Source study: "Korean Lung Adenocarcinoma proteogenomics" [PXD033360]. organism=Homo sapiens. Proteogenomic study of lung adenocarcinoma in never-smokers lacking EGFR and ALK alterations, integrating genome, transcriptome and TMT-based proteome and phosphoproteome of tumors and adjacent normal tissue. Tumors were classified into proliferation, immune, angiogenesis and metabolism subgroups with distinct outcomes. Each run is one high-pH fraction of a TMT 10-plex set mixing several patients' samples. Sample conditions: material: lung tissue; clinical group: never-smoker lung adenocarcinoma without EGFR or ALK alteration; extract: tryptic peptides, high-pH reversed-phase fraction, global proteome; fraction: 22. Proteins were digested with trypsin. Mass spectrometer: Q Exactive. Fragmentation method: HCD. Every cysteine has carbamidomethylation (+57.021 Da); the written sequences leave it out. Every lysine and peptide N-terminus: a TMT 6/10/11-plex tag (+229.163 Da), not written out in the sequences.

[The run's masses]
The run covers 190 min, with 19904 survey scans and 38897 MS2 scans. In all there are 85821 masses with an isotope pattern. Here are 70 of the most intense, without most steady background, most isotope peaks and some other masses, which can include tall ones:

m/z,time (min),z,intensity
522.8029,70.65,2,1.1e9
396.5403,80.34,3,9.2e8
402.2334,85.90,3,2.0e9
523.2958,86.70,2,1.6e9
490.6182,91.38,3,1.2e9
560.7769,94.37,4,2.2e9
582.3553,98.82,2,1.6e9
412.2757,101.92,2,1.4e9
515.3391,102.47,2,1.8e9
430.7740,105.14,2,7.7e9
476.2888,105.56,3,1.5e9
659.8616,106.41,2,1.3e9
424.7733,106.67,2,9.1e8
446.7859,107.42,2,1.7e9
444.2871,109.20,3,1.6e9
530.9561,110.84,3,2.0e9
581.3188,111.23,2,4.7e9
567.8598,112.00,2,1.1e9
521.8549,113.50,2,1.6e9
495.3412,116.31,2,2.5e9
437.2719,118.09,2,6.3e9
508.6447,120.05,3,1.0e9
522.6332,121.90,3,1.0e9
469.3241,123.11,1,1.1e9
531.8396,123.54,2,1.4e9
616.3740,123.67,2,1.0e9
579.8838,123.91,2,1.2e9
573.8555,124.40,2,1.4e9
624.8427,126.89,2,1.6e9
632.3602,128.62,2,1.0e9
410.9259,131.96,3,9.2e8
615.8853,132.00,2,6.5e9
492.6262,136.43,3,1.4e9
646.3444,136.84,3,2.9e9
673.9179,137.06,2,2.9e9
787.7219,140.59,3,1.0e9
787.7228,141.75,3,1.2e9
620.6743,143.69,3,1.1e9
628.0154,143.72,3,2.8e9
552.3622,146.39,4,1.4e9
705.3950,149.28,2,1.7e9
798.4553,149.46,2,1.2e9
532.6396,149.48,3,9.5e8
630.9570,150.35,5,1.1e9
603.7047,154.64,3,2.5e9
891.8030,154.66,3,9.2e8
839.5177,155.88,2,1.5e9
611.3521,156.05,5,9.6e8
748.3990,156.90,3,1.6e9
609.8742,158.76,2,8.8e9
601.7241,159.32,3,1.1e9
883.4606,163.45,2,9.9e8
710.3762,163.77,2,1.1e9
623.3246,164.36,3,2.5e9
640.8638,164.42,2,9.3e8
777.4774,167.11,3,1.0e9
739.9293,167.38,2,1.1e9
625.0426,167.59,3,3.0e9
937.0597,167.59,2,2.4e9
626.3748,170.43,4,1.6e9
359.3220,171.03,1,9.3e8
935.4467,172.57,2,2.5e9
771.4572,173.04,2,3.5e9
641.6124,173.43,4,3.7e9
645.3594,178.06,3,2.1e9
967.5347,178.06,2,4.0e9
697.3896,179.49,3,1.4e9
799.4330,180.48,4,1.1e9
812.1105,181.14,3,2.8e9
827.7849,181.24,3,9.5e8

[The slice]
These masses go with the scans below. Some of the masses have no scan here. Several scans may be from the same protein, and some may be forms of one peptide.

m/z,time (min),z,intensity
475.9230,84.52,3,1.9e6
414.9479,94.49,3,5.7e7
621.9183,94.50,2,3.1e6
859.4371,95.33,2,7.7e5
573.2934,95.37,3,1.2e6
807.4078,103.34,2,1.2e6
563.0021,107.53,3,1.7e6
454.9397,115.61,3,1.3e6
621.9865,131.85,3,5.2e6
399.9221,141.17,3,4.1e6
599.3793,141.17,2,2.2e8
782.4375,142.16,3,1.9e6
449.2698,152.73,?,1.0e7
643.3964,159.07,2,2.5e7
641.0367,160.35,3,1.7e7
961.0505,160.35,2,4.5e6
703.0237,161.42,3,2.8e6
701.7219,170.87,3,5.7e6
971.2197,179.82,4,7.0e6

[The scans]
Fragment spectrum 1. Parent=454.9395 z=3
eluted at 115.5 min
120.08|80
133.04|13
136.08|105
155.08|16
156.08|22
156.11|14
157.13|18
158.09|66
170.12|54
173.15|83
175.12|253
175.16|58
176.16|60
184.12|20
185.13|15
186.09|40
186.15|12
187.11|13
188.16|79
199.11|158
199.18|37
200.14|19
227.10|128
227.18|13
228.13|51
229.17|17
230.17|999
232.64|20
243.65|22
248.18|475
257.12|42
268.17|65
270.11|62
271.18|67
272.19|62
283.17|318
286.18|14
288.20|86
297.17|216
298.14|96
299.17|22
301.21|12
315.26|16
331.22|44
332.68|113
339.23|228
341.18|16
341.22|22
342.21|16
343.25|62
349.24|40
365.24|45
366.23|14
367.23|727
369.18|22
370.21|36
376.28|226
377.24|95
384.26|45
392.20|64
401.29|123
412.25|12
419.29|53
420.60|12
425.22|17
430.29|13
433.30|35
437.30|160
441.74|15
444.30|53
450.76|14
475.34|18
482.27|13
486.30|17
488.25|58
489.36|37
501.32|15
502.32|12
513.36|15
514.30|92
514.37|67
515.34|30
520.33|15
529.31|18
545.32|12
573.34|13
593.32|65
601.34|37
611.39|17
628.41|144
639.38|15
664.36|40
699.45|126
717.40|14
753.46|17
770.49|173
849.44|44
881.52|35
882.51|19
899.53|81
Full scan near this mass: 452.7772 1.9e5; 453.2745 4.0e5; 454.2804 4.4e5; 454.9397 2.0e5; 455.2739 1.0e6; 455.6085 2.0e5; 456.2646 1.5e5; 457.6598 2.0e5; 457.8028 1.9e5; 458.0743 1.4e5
Fragment ions: y1 +R 175.12, y2 +L 288.20, y3 +L 401.29, y4 +L 514.37, y5 +N 628.41, y6 +A 699.45, y7 +A 770.49, y8 +E 899.53, b1 +H 367.23, b1 2+ 184.12, b2 2+ +P 232.64, b3 +E 593.32, b3 2+ 297.17, b4 +A 664.36, b4 2+ 332.68, b6 +AN 849.44, b6 2+ 425.22, y1-NH3 158.09, y2-NH3 271.18, y3-NH3 384.26, y5-NH3 611.39, y7-NH3 753.46, y7-NH3 2+ 377.24, y8-H2O 881.52, y8-NH3 882.51, a1 339.23, int AAN 257.12, int PEA 298.14, int ANL 299.17, int NLL 341.22, int PEAA 369.18, int AANL 370.21, int ANLL 412.25, whole tag 230.17
Suggested sequence: HPEAANLLLR
Estimated confidence: firm, 99%

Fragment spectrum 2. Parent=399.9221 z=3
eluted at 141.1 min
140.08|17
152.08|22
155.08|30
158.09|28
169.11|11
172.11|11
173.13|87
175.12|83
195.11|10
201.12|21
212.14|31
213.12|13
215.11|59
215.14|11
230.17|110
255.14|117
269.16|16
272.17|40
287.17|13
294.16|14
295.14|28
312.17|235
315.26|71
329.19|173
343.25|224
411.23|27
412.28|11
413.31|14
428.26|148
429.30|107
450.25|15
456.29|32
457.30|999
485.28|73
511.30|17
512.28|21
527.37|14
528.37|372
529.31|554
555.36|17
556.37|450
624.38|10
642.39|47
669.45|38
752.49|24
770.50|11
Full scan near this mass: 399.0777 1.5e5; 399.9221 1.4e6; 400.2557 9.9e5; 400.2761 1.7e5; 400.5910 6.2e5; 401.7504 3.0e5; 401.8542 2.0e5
Fragment ions: y1 +R 175.12, y2 +P 272.17, y3 +G 329.19, y4 +V 428.26, y5 +T 529.31, y6 +I 642.39, b1 +L 343.25, b2 +N 457.30, b3 +V 556.37, b4 +I 669.45, b5 +T 770.50, y1-NH3 158.09, y2-NH3 255.14, y3-NH3 312.17, y4-NH3 411.23, y5-H2O 511.30, y5-NH3 512.28, y6-H2O 624.38, b5-H2O 752.49, a1 315.26, a2 429.30, a3 528.37, int GP 155.08, int TV-CO 173.13, int TV 201.12, int IT 215.14, whole tag 230.17
Suggested sequence: LNVITVGPR
Estimated confidence: firm, 99%

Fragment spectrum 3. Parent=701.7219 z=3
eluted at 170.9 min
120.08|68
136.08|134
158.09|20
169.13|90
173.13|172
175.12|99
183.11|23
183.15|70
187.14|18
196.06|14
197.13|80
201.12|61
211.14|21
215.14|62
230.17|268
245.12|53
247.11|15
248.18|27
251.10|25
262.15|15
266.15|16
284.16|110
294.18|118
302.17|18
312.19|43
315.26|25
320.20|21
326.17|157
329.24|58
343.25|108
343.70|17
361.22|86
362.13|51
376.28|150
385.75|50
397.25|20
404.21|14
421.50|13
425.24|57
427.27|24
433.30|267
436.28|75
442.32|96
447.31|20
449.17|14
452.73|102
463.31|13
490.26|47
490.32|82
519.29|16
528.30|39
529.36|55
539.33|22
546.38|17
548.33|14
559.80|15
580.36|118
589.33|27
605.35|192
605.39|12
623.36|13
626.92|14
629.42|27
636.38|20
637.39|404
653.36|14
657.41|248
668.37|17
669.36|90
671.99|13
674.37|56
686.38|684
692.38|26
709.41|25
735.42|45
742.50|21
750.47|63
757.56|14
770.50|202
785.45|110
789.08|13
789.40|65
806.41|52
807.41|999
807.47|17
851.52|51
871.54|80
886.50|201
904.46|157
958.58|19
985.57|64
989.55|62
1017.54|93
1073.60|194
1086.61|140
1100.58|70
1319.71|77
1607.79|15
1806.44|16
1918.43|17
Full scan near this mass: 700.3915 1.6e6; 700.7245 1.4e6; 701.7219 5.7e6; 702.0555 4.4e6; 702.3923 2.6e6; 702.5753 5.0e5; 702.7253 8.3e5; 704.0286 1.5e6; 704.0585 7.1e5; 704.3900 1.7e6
Fragment ions: y1 +R 175.12, y2 +S 262.15, y3 +V 361.22, y4 +E 490.26, y5 +V 589.33, y6 +P 686.38, y6 2+ 343.70, y7 +V 785.45, y8 +T 886.50, y9 +V 985.57, y10 +T 1086.61, b1 +L 343.25, b2 +F 490.32, b3 +D 605.35, b4 +S 692.38, b5 +D 807.41, b6 +P 904.46, b7 +I 1017.54, y1-NH3 158.09, y2-NH3 245.12, y6-H2O 668.37, y6-NH3 669.36, b4-H2O 674.37, b5-H2O 789.40, b8-H2O 1100.58, a1 315.26, a7 989.55, int VP-CO 169.13, int TV-CO 173.13, int TV-H2O 183.11, int PI-CO 183.15, int IT-CO 187.14, int VP 197.13, int TV 201.12, int PI 211.14, int IT 215.14, int TVT-H2O 284.16, int PIT-H2O 294.18, int TVT 302.17, int PIT 312.19, int DPI 326.17, int VTVP 397.25, int VPVE 425.24, immonium F 120.08, whole tag 230.17
Suggested sequence: LFDSDPITVTVPVEVSR
Estimated confidence: firm, 99%

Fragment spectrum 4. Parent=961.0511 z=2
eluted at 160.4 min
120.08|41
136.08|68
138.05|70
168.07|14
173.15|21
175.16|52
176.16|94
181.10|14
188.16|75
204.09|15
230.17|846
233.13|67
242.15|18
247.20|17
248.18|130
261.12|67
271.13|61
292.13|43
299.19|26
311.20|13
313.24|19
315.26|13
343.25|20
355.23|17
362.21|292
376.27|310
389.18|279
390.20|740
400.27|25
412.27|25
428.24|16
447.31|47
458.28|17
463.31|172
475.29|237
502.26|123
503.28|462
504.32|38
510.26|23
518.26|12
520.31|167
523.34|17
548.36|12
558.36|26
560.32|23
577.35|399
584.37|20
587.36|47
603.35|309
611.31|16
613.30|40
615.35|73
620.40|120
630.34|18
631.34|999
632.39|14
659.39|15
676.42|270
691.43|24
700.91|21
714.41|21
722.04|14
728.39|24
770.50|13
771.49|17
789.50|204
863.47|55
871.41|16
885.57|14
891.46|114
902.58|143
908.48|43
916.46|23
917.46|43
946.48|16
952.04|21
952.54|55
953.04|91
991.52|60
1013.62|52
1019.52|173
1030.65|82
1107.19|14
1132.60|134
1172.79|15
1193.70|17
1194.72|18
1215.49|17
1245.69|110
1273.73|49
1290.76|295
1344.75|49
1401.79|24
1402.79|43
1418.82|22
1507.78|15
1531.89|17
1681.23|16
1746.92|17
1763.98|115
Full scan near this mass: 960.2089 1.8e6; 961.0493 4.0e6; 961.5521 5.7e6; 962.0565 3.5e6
Fragment ions: y1 +K 376.27, y2 +S 463.31, y3 +N 577.35, y4 +V 676.42, y5 +L 789.50, y6 +L 902.58, y7 +Q 1030.65, y8 +Y 1193.70, y9 +P 1290.76, y10 +Q 1418.82, b1 +C 390.20, b2 +L 503.28, b3 +Q 631.34, b4 +P 728.39, b5 +Y 891.46, b6 +Q 1019.52, b7 +L 1132.60, b8 +L 1245.69, b9 +V 1344.75, y3-NH3 560.32, y4-NH3 659.39, y5-H2O 771.49, y7-NH3 1013.62, y9-NH3 1273.73, y10-NH3 1401.79, y10-H2O 2+ 700.91, a1 362.21, a2 475.29, a3 603.35, a5 863.47, a6 991.52, prec-H2O 2+ 952.04, prec-NH3 2+ 952.54, int PY-CO 233.13, int LQ 242.15, int PY 261.12, int YQ 292.13, int QLL 355.23, int QPY 389.18, int LQPY 502.26, int PYQLL 615.35, int PYQLLV 714.41, immonium Y 136.08, whole tag 230.17, prec-NH3 2+ M+1 953.04
Suggested sequence: CLQPYQLLVNSK
Estimated confidence: firm, 99%

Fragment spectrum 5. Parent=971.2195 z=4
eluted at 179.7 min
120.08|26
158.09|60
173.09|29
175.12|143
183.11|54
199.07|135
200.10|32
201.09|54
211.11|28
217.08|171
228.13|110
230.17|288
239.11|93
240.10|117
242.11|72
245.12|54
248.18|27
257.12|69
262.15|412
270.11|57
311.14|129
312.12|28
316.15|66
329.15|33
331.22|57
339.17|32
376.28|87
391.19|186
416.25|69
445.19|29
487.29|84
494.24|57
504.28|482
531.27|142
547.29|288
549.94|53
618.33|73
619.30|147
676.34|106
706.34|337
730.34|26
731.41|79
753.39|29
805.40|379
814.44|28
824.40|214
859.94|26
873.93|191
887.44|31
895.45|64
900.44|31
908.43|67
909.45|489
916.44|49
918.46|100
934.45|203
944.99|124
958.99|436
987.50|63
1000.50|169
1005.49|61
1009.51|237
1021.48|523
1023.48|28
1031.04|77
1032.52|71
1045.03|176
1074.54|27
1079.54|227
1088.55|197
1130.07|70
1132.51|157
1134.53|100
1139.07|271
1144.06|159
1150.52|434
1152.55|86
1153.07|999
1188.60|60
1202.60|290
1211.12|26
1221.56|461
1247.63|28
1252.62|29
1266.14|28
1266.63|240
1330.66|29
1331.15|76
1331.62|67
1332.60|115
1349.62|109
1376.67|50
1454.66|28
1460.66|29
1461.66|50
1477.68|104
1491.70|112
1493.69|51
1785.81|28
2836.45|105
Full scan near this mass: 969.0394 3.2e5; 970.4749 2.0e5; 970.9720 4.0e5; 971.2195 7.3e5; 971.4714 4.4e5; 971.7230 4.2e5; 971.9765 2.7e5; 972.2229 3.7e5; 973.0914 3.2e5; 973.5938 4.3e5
Fragment ions: y1 +R 175.12, y2 +S 262.15, y3 +E 391.19, y4 +I 504.28, y5 +D 619.30, y6 +S 706.34, y7 +V 805.40, y8 +E 934.45, y9 +S 1021.48, y10 +E 1150.52, y11 +A 1221.56, y12 +Q 1349.62, y13 +Q 1477.68, b1 +T 331.22, b3 +TD 547.29, b4 +E 676.34, b6 +EL 918.46, b7 +S 1005.49, b8 +E 1134.53, b9 +L 1247.63, b10 +E 1376.67, b11 +D 1491.70, b12 2+ +R 824.40, b13 2+ +V 873.93, b14 2+ +A 909.45, b15 2+ +V 958.99, b16 2+ +T 1009.51, b17 2+ +A 1045.03, b18 2+ +S 1088.55, b19 2+ +E 1153.07, b20 2+ +V 1202.60, b21 2+ +Q 1266.63, b22 2+ +Q 1330.66, y1-NH3 158.09, y2-NH3 245.12, y10-H2O 1132.51, y12-H2O 1331.62, y12-NH3 1332.60, y13-NH3 1460.66, y13-H2O 2+ 730.34, y19-H2O 2+ 1023.48, b6-H2O 900.44, b16-H2O 2+ 1000.50, b18-H2O 2+ 1079.54, b19-H2O 2+ 1144.06, int TA 173.09, int TD-H2O 199.07, int QA 200.10, int AE 201.09, int TD 217.08, int VQ 228.13, int QQ 257.12, int QAE-H2O 311.14, int SEV 316.15, int QAE 329.15, int ESEV 445.19, whole tag 230.17, b22 2+ M+1 1331.15, y13-NH3 M+1 1461.66
Suggested sequence: TTDEELSELEDRVAVTASEVQQAESEVSDIESR as its M+1 isotope
Estimated confidence: firm, 99%

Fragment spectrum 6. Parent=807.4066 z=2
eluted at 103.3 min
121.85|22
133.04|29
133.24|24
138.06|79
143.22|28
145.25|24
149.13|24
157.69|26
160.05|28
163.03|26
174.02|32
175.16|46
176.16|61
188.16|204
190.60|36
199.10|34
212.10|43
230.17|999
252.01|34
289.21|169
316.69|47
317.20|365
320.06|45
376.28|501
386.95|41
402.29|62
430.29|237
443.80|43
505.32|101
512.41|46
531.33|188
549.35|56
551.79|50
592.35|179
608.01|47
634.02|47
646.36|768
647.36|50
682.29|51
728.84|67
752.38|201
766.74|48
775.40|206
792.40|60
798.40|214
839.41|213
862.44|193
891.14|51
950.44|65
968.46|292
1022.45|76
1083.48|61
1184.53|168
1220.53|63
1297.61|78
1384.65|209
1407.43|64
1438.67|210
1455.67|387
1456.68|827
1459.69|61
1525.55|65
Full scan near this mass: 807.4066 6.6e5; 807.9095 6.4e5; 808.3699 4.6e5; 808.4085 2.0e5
Fragment ions: y1 +K 376.28, y2 +E 505.32, y3 +S 592.35, y4 +C 752.38, y5 +S 839.41, y6 +E 968.46, y7 +D 1083.48, y8 +T 1184.53, y9 +L 1297.61, b1 +S 317.20, b2 +L 430.29, b3 +T 531.33, b4 +D 646.36, b5 +E 775.40, b6 +S 862.44, y6-H2O 950.44, b9-H2O 1220.53, a1 289.21, a2 402.29, prec-H2O 2+ 798.40, immonium C(cam) 133.04, whole tag 230.17
Suggested sequence: SLTDESCSEK
Estimated confidence: firm, 99%

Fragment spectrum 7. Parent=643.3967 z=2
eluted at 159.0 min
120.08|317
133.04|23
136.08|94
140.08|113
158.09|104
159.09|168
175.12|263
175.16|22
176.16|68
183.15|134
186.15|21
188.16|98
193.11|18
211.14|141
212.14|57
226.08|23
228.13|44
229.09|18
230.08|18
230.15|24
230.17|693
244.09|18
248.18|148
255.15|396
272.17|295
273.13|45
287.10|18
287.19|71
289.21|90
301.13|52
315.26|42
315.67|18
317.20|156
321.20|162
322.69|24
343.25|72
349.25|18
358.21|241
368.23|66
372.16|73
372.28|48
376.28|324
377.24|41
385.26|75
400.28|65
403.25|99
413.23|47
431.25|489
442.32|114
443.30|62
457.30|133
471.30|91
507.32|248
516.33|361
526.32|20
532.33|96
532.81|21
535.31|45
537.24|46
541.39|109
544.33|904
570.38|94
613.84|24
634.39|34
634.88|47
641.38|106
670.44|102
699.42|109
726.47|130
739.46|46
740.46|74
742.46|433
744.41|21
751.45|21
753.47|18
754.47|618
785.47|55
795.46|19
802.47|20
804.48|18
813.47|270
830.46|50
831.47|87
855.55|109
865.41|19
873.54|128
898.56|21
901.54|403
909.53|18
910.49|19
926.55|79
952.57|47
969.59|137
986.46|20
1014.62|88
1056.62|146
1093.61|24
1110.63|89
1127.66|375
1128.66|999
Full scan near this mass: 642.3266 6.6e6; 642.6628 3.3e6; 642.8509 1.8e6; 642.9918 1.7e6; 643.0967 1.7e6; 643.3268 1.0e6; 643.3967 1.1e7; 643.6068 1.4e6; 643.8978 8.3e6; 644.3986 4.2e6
Fragment ions: y1 +R 175.12, y2 +P 272.17, y3 +L 385.26, y4 +F 532.33, y6 +PI 742.46, y7 +L 855.55, y8 +N 969.59, b1 +S 317.20, b2 +N 431.25, b3 +L 544.33, b4 +P 641.38, b5 +I 754.47, b6 +F 901.54, b7 +L 1014.62, y1-NH3 158.09, y2-NH3 255.15, y3-NH3 368.23, y8-NH3 952.57, b2-H2O 413.23, b3-H2O 526.32, a1 289.21, a2 403.25, a3 516.33, a5 726.47, a6 873.54, prec-H2O 2+ 634.39, prec-NH3 2+ 634.88, int LP-CO 183.15, int LP 211.14, int NL 228.13, int PIF 358.21, int LPIF 471.30, immonium F 120.08, whole tag 230.17
Suggested sequence: SNLPIFLPR
Estimated confidence: firm, 99%

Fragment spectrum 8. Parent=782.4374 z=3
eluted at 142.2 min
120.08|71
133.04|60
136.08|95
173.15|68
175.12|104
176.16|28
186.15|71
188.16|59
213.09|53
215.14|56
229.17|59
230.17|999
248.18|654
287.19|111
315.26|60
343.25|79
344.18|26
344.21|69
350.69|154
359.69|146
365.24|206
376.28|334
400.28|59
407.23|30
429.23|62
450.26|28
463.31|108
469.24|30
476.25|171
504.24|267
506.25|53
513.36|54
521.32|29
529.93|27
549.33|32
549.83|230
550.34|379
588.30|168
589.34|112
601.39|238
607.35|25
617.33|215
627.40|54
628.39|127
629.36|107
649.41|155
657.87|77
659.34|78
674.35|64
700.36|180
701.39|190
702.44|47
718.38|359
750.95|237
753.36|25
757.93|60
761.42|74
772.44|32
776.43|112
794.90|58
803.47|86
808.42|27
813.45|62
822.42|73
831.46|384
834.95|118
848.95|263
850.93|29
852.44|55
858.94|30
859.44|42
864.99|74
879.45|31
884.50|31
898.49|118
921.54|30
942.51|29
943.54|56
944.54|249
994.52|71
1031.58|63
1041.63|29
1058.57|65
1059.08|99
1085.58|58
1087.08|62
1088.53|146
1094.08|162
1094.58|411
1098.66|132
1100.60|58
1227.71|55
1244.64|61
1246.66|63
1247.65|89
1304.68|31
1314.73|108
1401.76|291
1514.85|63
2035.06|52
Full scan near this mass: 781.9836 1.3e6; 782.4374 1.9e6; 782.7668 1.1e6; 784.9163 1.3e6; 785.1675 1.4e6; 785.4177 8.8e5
Fragment ions: y1 +K 376.28, y7 1031.58, y10 +GES 1304.68, b1 +I 343.25, b5 1041.63, b5 2+ 521.32, b6 +G 1098.66, b6 2+ 549.83, b7 +E 1227.71, b8 +S 1314.73, b8 2+ 657.87, b11 2+ +TD(-h2o)R 834.95, y8-H2O 1100.60, a1 315.26, whole tag 230.17
Suggested sequence: IPKEDGESTD(-h2o)RLMGK
Estimated confidence: speculative, 35%

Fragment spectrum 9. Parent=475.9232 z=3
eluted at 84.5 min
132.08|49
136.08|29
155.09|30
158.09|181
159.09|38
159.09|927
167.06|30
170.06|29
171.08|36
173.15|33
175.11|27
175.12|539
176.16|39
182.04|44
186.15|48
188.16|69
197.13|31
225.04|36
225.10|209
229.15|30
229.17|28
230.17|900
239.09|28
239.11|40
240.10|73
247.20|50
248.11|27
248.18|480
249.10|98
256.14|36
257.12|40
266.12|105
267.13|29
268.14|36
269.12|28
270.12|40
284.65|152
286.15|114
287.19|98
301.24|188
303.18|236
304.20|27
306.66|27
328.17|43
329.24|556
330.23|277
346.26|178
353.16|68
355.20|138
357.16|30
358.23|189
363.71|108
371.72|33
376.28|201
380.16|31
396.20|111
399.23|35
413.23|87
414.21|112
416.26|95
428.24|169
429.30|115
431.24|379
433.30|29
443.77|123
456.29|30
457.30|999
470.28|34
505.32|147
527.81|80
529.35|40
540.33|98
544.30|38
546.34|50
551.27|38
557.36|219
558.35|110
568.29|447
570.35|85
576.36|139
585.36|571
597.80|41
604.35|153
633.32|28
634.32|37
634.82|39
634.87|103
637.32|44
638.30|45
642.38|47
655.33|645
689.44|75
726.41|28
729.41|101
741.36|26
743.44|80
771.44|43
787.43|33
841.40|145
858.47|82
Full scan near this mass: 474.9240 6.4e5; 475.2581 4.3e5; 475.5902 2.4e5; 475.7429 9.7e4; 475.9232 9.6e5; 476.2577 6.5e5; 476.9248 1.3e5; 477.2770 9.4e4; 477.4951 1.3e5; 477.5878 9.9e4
Fragment ions: y1 +R 175.12, y2 +Q 303.18, y3 +Q 431.24, y4 +H 568.29, y4 2+ 284.65, y5 +S 655.33, y5 2+ 328.17, b1 +V 329.24, b2 +Q 457.30, b3 +Q 585.36, b4 +W 771.44, b5 +S 858.47, y1-NH3 158.09, y2-NH3 286.15, y3-H2O 413.23, y3-NH3 414.21, y4-NH3 551.27, y5-H2O 637.32, y5-NH3 638.30, a1 301.24, a2 429.30, a3 557.36, a4 743.44, int SH 225.10, int QQ 257.12, int HQ 266.12, int SHQ 353.16, immonium W 159.09, whole tag 230.17
Suggested sequence: VQQWSHQQR
Estimated confidence: firm, 99%

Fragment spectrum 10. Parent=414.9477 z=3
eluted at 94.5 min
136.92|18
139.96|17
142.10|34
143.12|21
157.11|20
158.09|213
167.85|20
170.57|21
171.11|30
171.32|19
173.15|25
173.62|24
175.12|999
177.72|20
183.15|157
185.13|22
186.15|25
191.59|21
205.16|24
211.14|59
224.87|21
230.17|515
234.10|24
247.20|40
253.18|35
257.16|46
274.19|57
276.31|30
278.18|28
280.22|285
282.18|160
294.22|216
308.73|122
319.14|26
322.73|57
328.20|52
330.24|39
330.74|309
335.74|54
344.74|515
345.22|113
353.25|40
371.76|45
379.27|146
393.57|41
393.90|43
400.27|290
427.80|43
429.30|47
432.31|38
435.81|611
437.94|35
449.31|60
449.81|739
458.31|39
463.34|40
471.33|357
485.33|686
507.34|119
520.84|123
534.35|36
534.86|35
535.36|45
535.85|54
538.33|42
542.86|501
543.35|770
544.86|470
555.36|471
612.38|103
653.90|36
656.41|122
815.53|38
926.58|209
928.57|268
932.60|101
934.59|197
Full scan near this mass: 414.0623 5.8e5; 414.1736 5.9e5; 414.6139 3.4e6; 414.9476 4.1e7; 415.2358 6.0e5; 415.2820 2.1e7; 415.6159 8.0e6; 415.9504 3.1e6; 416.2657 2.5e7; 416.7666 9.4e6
Fragment ions: y1 +R 175.12, y2 +V 274.19, y3 +A 345.22, y4 +I 458.31, y5 +P 555.36, y5 2+ 278.18, y6 +T 656.41, b1 2+ +K 294.22, b2 2+ +T 344.74, b4 2+ +PI 449.81, b5 2+ +A 485.33, b6 2+ +V 534.86, y1-H2O 157.11, y1-NH3 158.09, y2-NH3 257.16, y3-NH3 328.20, y5-NH3 538.33, b2-H2O 2+ 335.74, int PIA 282.18, whole tag 230.17
Suggested sequence: KTPIAVR
Estimated confidence: firm, 99%

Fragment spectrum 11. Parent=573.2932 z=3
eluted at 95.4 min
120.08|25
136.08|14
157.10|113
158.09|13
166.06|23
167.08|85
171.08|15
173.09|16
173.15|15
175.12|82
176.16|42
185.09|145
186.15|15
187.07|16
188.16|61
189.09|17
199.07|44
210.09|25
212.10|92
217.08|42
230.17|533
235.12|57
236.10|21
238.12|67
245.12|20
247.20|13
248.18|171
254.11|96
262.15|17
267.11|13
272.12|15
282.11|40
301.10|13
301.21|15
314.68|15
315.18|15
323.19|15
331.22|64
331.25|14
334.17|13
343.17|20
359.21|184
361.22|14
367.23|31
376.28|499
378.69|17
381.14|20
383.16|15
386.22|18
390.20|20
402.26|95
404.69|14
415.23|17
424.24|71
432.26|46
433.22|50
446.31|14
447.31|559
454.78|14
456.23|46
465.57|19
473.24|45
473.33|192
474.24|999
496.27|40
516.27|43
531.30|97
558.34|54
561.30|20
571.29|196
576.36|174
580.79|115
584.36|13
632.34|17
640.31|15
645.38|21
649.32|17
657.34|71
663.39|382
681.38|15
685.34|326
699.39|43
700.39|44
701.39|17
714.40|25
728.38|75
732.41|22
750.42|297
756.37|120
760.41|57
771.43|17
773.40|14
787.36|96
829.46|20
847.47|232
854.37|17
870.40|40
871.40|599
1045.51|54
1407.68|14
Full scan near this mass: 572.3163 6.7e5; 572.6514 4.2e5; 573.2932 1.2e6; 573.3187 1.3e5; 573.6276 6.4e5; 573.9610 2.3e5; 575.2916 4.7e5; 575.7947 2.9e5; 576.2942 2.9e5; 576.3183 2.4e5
Fragment ions: y1 +K 376.28, y2 +A 447.31, y3 +E 576.36, y4 +S 663.39, y5 +S 750.42, y6 +P 847.47, y6 2+ 424.24, b1 +E 359.21, b2 +D 474.24, b3 +P 571.29, b4 +N 685.34, b5 +A 756.37, b6 +D 871.40, y3-H2O 558.34, y4-H2O 645.38, y4-H2O 2+ 323.19, y5-H2O 732.41, y6-H2O 829.46, y6-H2O 2+ 415.23, y7-NH3 2+ 473.24, b2-H2O 456.23, b6-NH3 854.37, a1 331.22, a4 657.34, a5 728.38, int PS-CO 157.10, int PS-H2O 167.08, int PS 185.09, int AD 187.07, int SE-CO 189.09, int SE-H2O 199.07, int PN 212.10, int SE 217.08, int PSS-H2O 254.11, int PSS 272.12, whole tag 230.17
Suggested sequence: EDPNADPSSEAK
Estimated confidence: firm, 99%

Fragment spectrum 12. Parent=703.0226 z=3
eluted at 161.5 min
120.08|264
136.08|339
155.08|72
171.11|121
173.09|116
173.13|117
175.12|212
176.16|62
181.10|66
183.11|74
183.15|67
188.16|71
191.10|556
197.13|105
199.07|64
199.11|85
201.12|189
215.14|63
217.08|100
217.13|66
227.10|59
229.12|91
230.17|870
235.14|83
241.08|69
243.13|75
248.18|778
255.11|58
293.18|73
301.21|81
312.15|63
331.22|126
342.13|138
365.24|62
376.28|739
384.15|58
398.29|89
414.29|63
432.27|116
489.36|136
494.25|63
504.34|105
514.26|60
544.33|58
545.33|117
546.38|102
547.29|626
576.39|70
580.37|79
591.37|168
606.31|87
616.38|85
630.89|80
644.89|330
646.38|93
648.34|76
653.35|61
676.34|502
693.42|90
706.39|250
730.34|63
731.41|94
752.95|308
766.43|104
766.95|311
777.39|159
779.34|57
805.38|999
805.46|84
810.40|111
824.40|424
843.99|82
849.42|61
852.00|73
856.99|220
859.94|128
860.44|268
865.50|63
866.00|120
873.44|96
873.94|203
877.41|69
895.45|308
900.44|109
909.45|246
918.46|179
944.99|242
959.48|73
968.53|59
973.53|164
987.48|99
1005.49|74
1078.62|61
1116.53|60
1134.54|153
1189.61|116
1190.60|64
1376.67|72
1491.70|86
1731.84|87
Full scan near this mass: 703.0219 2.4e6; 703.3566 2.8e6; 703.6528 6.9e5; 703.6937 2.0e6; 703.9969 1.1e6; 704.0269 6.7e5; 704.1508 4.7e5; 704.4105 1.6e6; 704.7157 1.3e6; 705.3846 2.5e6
Fragment ions: y2 +TA 191.10, y6 616.38, y7 +D 731.41, y8 +E 860.44, y9 +L 973.53, y11 +SE 1189.61, b1 +T 331.22, b2 +T 432.27, b3 +D 547.29, b4 +E 676.34, b5 +E 805.38, b6 +L 918.46, b7 +S 1005.49, b8 +E 1134.54, b10 +LE 1376.67, b11 +D 1491.70, b12 2+ +R 824.40, b13 2+ +V 873.94, b14 2+ +A 909.45, y2-H2O 173.09, b6-H2O 900.44, b7-H2O 987.48, b8-H2O 1116.53, a4 648.34, a5 777.39, int LEDR 514.26, whole tag 230.17
Suggested sequence: TTDEELSELEDRVAVTA
Estimated confidence: firm, 99%

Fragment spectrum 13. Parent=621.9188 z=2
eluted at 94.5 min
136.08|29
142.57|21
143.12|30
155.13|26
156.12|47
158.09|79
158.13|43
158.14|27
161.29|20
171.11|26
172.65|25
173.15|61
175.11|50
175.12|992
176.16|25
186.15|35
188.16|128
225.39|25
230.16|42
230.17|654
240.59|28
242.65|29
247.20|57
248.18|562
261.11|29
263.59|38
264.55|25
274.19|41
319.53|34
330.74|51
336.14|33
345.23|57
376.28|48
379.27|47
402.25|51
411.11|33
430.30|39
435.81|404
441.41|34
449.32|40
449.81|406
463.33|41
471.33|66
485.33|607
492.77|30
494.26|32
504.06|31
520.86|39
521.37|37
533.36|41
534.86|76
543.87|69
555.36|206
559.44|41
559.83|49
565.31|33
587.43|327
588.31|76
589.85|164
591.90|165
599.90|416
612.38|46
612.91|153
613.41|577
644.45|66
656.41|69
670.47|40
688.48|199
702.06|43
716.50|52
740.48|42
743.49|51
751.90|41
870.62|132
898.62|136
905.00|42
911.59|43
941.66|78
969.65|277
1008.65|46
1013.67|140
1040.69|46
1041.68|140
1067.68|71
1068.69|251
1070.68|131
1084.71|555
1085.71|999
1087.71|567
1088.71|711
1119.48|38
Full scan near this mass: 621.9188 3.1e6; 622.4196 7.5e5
Same neutral mass as scan 10, in a different charge state and at about the same time. Shared peaks include scan 10's b4 2+, b5 2+, b6 2+, y1, y2, y3, y5 and y6.
Fragment ions: y1 +R 175.12, y2 +V 274.19, y3 +A 345.23, y5 +PI 555.36, y6 +T 656.41, b1 +K 587.43, b2 +T 688.48, b4 +PI 898.62, b4 2+ 449.81, b5 +A 969.65, b5 2+ 485.33, b6 2+ +V 534.86, y1-NH3 158.09, b2-H2O 670.47, a1 559.44, a4 870.62, a5 941.66, prec-H2O 2+ 612.91, prec-NH3 2+ 613.41, whole tag 230.17
Suggested sequence: KTPIAVR
Estimated confidence: good, 90%

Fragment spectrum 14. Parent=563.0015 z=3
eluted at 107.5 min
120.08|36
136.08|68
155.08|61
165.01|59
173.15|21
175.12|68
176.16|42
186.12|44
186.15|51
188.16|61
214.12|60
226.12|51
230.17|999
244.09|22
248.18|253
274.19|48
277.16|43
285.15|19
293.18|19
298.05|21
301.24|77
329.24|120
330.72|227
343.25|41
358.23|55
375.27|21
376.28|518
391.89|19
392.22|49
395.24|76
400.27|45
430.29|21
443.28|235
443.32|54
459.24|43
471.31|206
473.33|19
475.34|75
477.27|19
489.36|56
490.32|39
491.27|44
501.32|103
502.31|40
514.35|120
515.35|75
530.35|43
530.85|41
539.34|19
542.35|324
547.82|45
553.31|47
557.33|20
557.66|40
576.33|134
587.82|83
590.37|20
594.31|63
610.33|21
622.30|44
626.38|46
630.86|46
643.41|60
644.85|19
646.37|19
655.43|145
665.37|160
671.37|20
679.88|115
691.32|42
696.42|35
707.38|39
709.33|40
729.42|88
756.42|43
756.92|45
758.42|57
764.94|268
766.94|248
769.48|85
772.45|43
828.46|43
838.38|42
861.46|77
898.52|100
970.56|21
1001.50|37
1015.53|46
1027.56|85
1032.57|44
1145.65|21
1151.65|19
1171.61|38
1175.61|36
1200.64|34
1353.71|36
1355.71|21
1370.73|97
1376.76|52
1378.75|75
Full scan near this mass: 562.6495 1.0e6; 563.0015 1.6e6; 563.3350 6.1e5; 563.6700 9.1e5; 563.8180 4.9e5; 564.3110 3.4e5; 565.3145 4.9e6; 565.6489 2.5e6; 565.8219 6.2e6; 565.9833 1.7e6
Fragment ions: y1 +K 376.28, y3 2+ +QR 330.72, y4 2+ +E 395.24, y6 +NE 1032.57, y7 +L 1145.65, y9 2+ +NV 679.88, b1 +V 329.24, b2 +N 443.28, b3 +V 542.35, b4 +L 655.43, b5 +N 769.48, b6 +E 898.52, b7 +E 1027.56, y2-NH3 515.35, y3-NH3 643.41, y4-NH3 772.45, y6-NH3 1015.53, y9-NH3 2+ 671.37, a1 301.24, a3 514.35, prec-NH3 3+ 557.33, whole tag 230.17, prec-NH3 3+ M+1 557.66
Suggested sequence: VNVLNEEQRK
Estimated confidence: firm, 99%

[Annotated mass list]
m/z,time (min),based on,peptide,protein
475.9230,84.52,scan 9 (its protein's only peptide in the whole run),VQQWSHQQR,BCR (rests on one peptide)
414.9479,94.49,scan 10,KTPIAVR,CAT
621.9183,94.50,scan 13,KTPIAVR,CAT
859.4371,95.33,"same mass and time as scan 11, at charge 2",EDPNADPSSEAK,MLPH
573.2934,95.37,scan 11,EDPNADPSSEAK,MLPH
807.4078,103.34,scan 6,SLTDESCSEK,MLPH
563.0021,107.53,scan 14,VNVLNEEQRK,CAT
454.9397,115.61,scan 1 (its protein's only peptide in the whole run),HPEAANLLLR,MTERF3 (rests on one peptide)
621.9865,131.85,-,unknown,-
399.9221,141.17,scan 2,LNVITVGPR,CAT
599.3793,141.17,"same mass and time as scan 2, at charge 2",LNVITVGPR,CAT
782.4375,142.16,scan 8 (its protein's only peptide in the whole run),IPKEDGESTD(-h2o)RLMGK (only a guess),"BCR, if the peptide is right (rests on one peptide)"
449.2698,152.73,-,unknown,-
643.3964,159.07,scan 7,SNLPIFLPR,MLPH
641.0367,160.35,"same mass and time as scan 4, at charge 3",CLQPYQLLVNSK,MLPH
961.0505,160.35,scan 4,CLQPYQLLVNSK,MLPH
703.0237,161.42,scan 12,TTDEELSELEDRVAVTA,MLPH
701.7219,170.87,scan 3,LFDSDPITVTVPVEVSR,CLU
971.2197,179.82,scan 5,TTDEELSELEDRVAVTASEVQQAESEVSDIESR as its M+1 isotope,MLPH

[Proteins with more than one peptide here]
- Scans 2, 10, 13 and 14: 3 peptides of Catalase (CAT, P04040). These scans cover residues 39-47, 106-112 and 448-457 of its 527 residues.
- Scans 4, 5, 6, 7, 11 and 12: 6 peptides of Melanophilin (MLPH, Q9BV36). These scans cover residues 67-78, 226-235, 457-489, 510-518 and 528-539 of its 600 residues.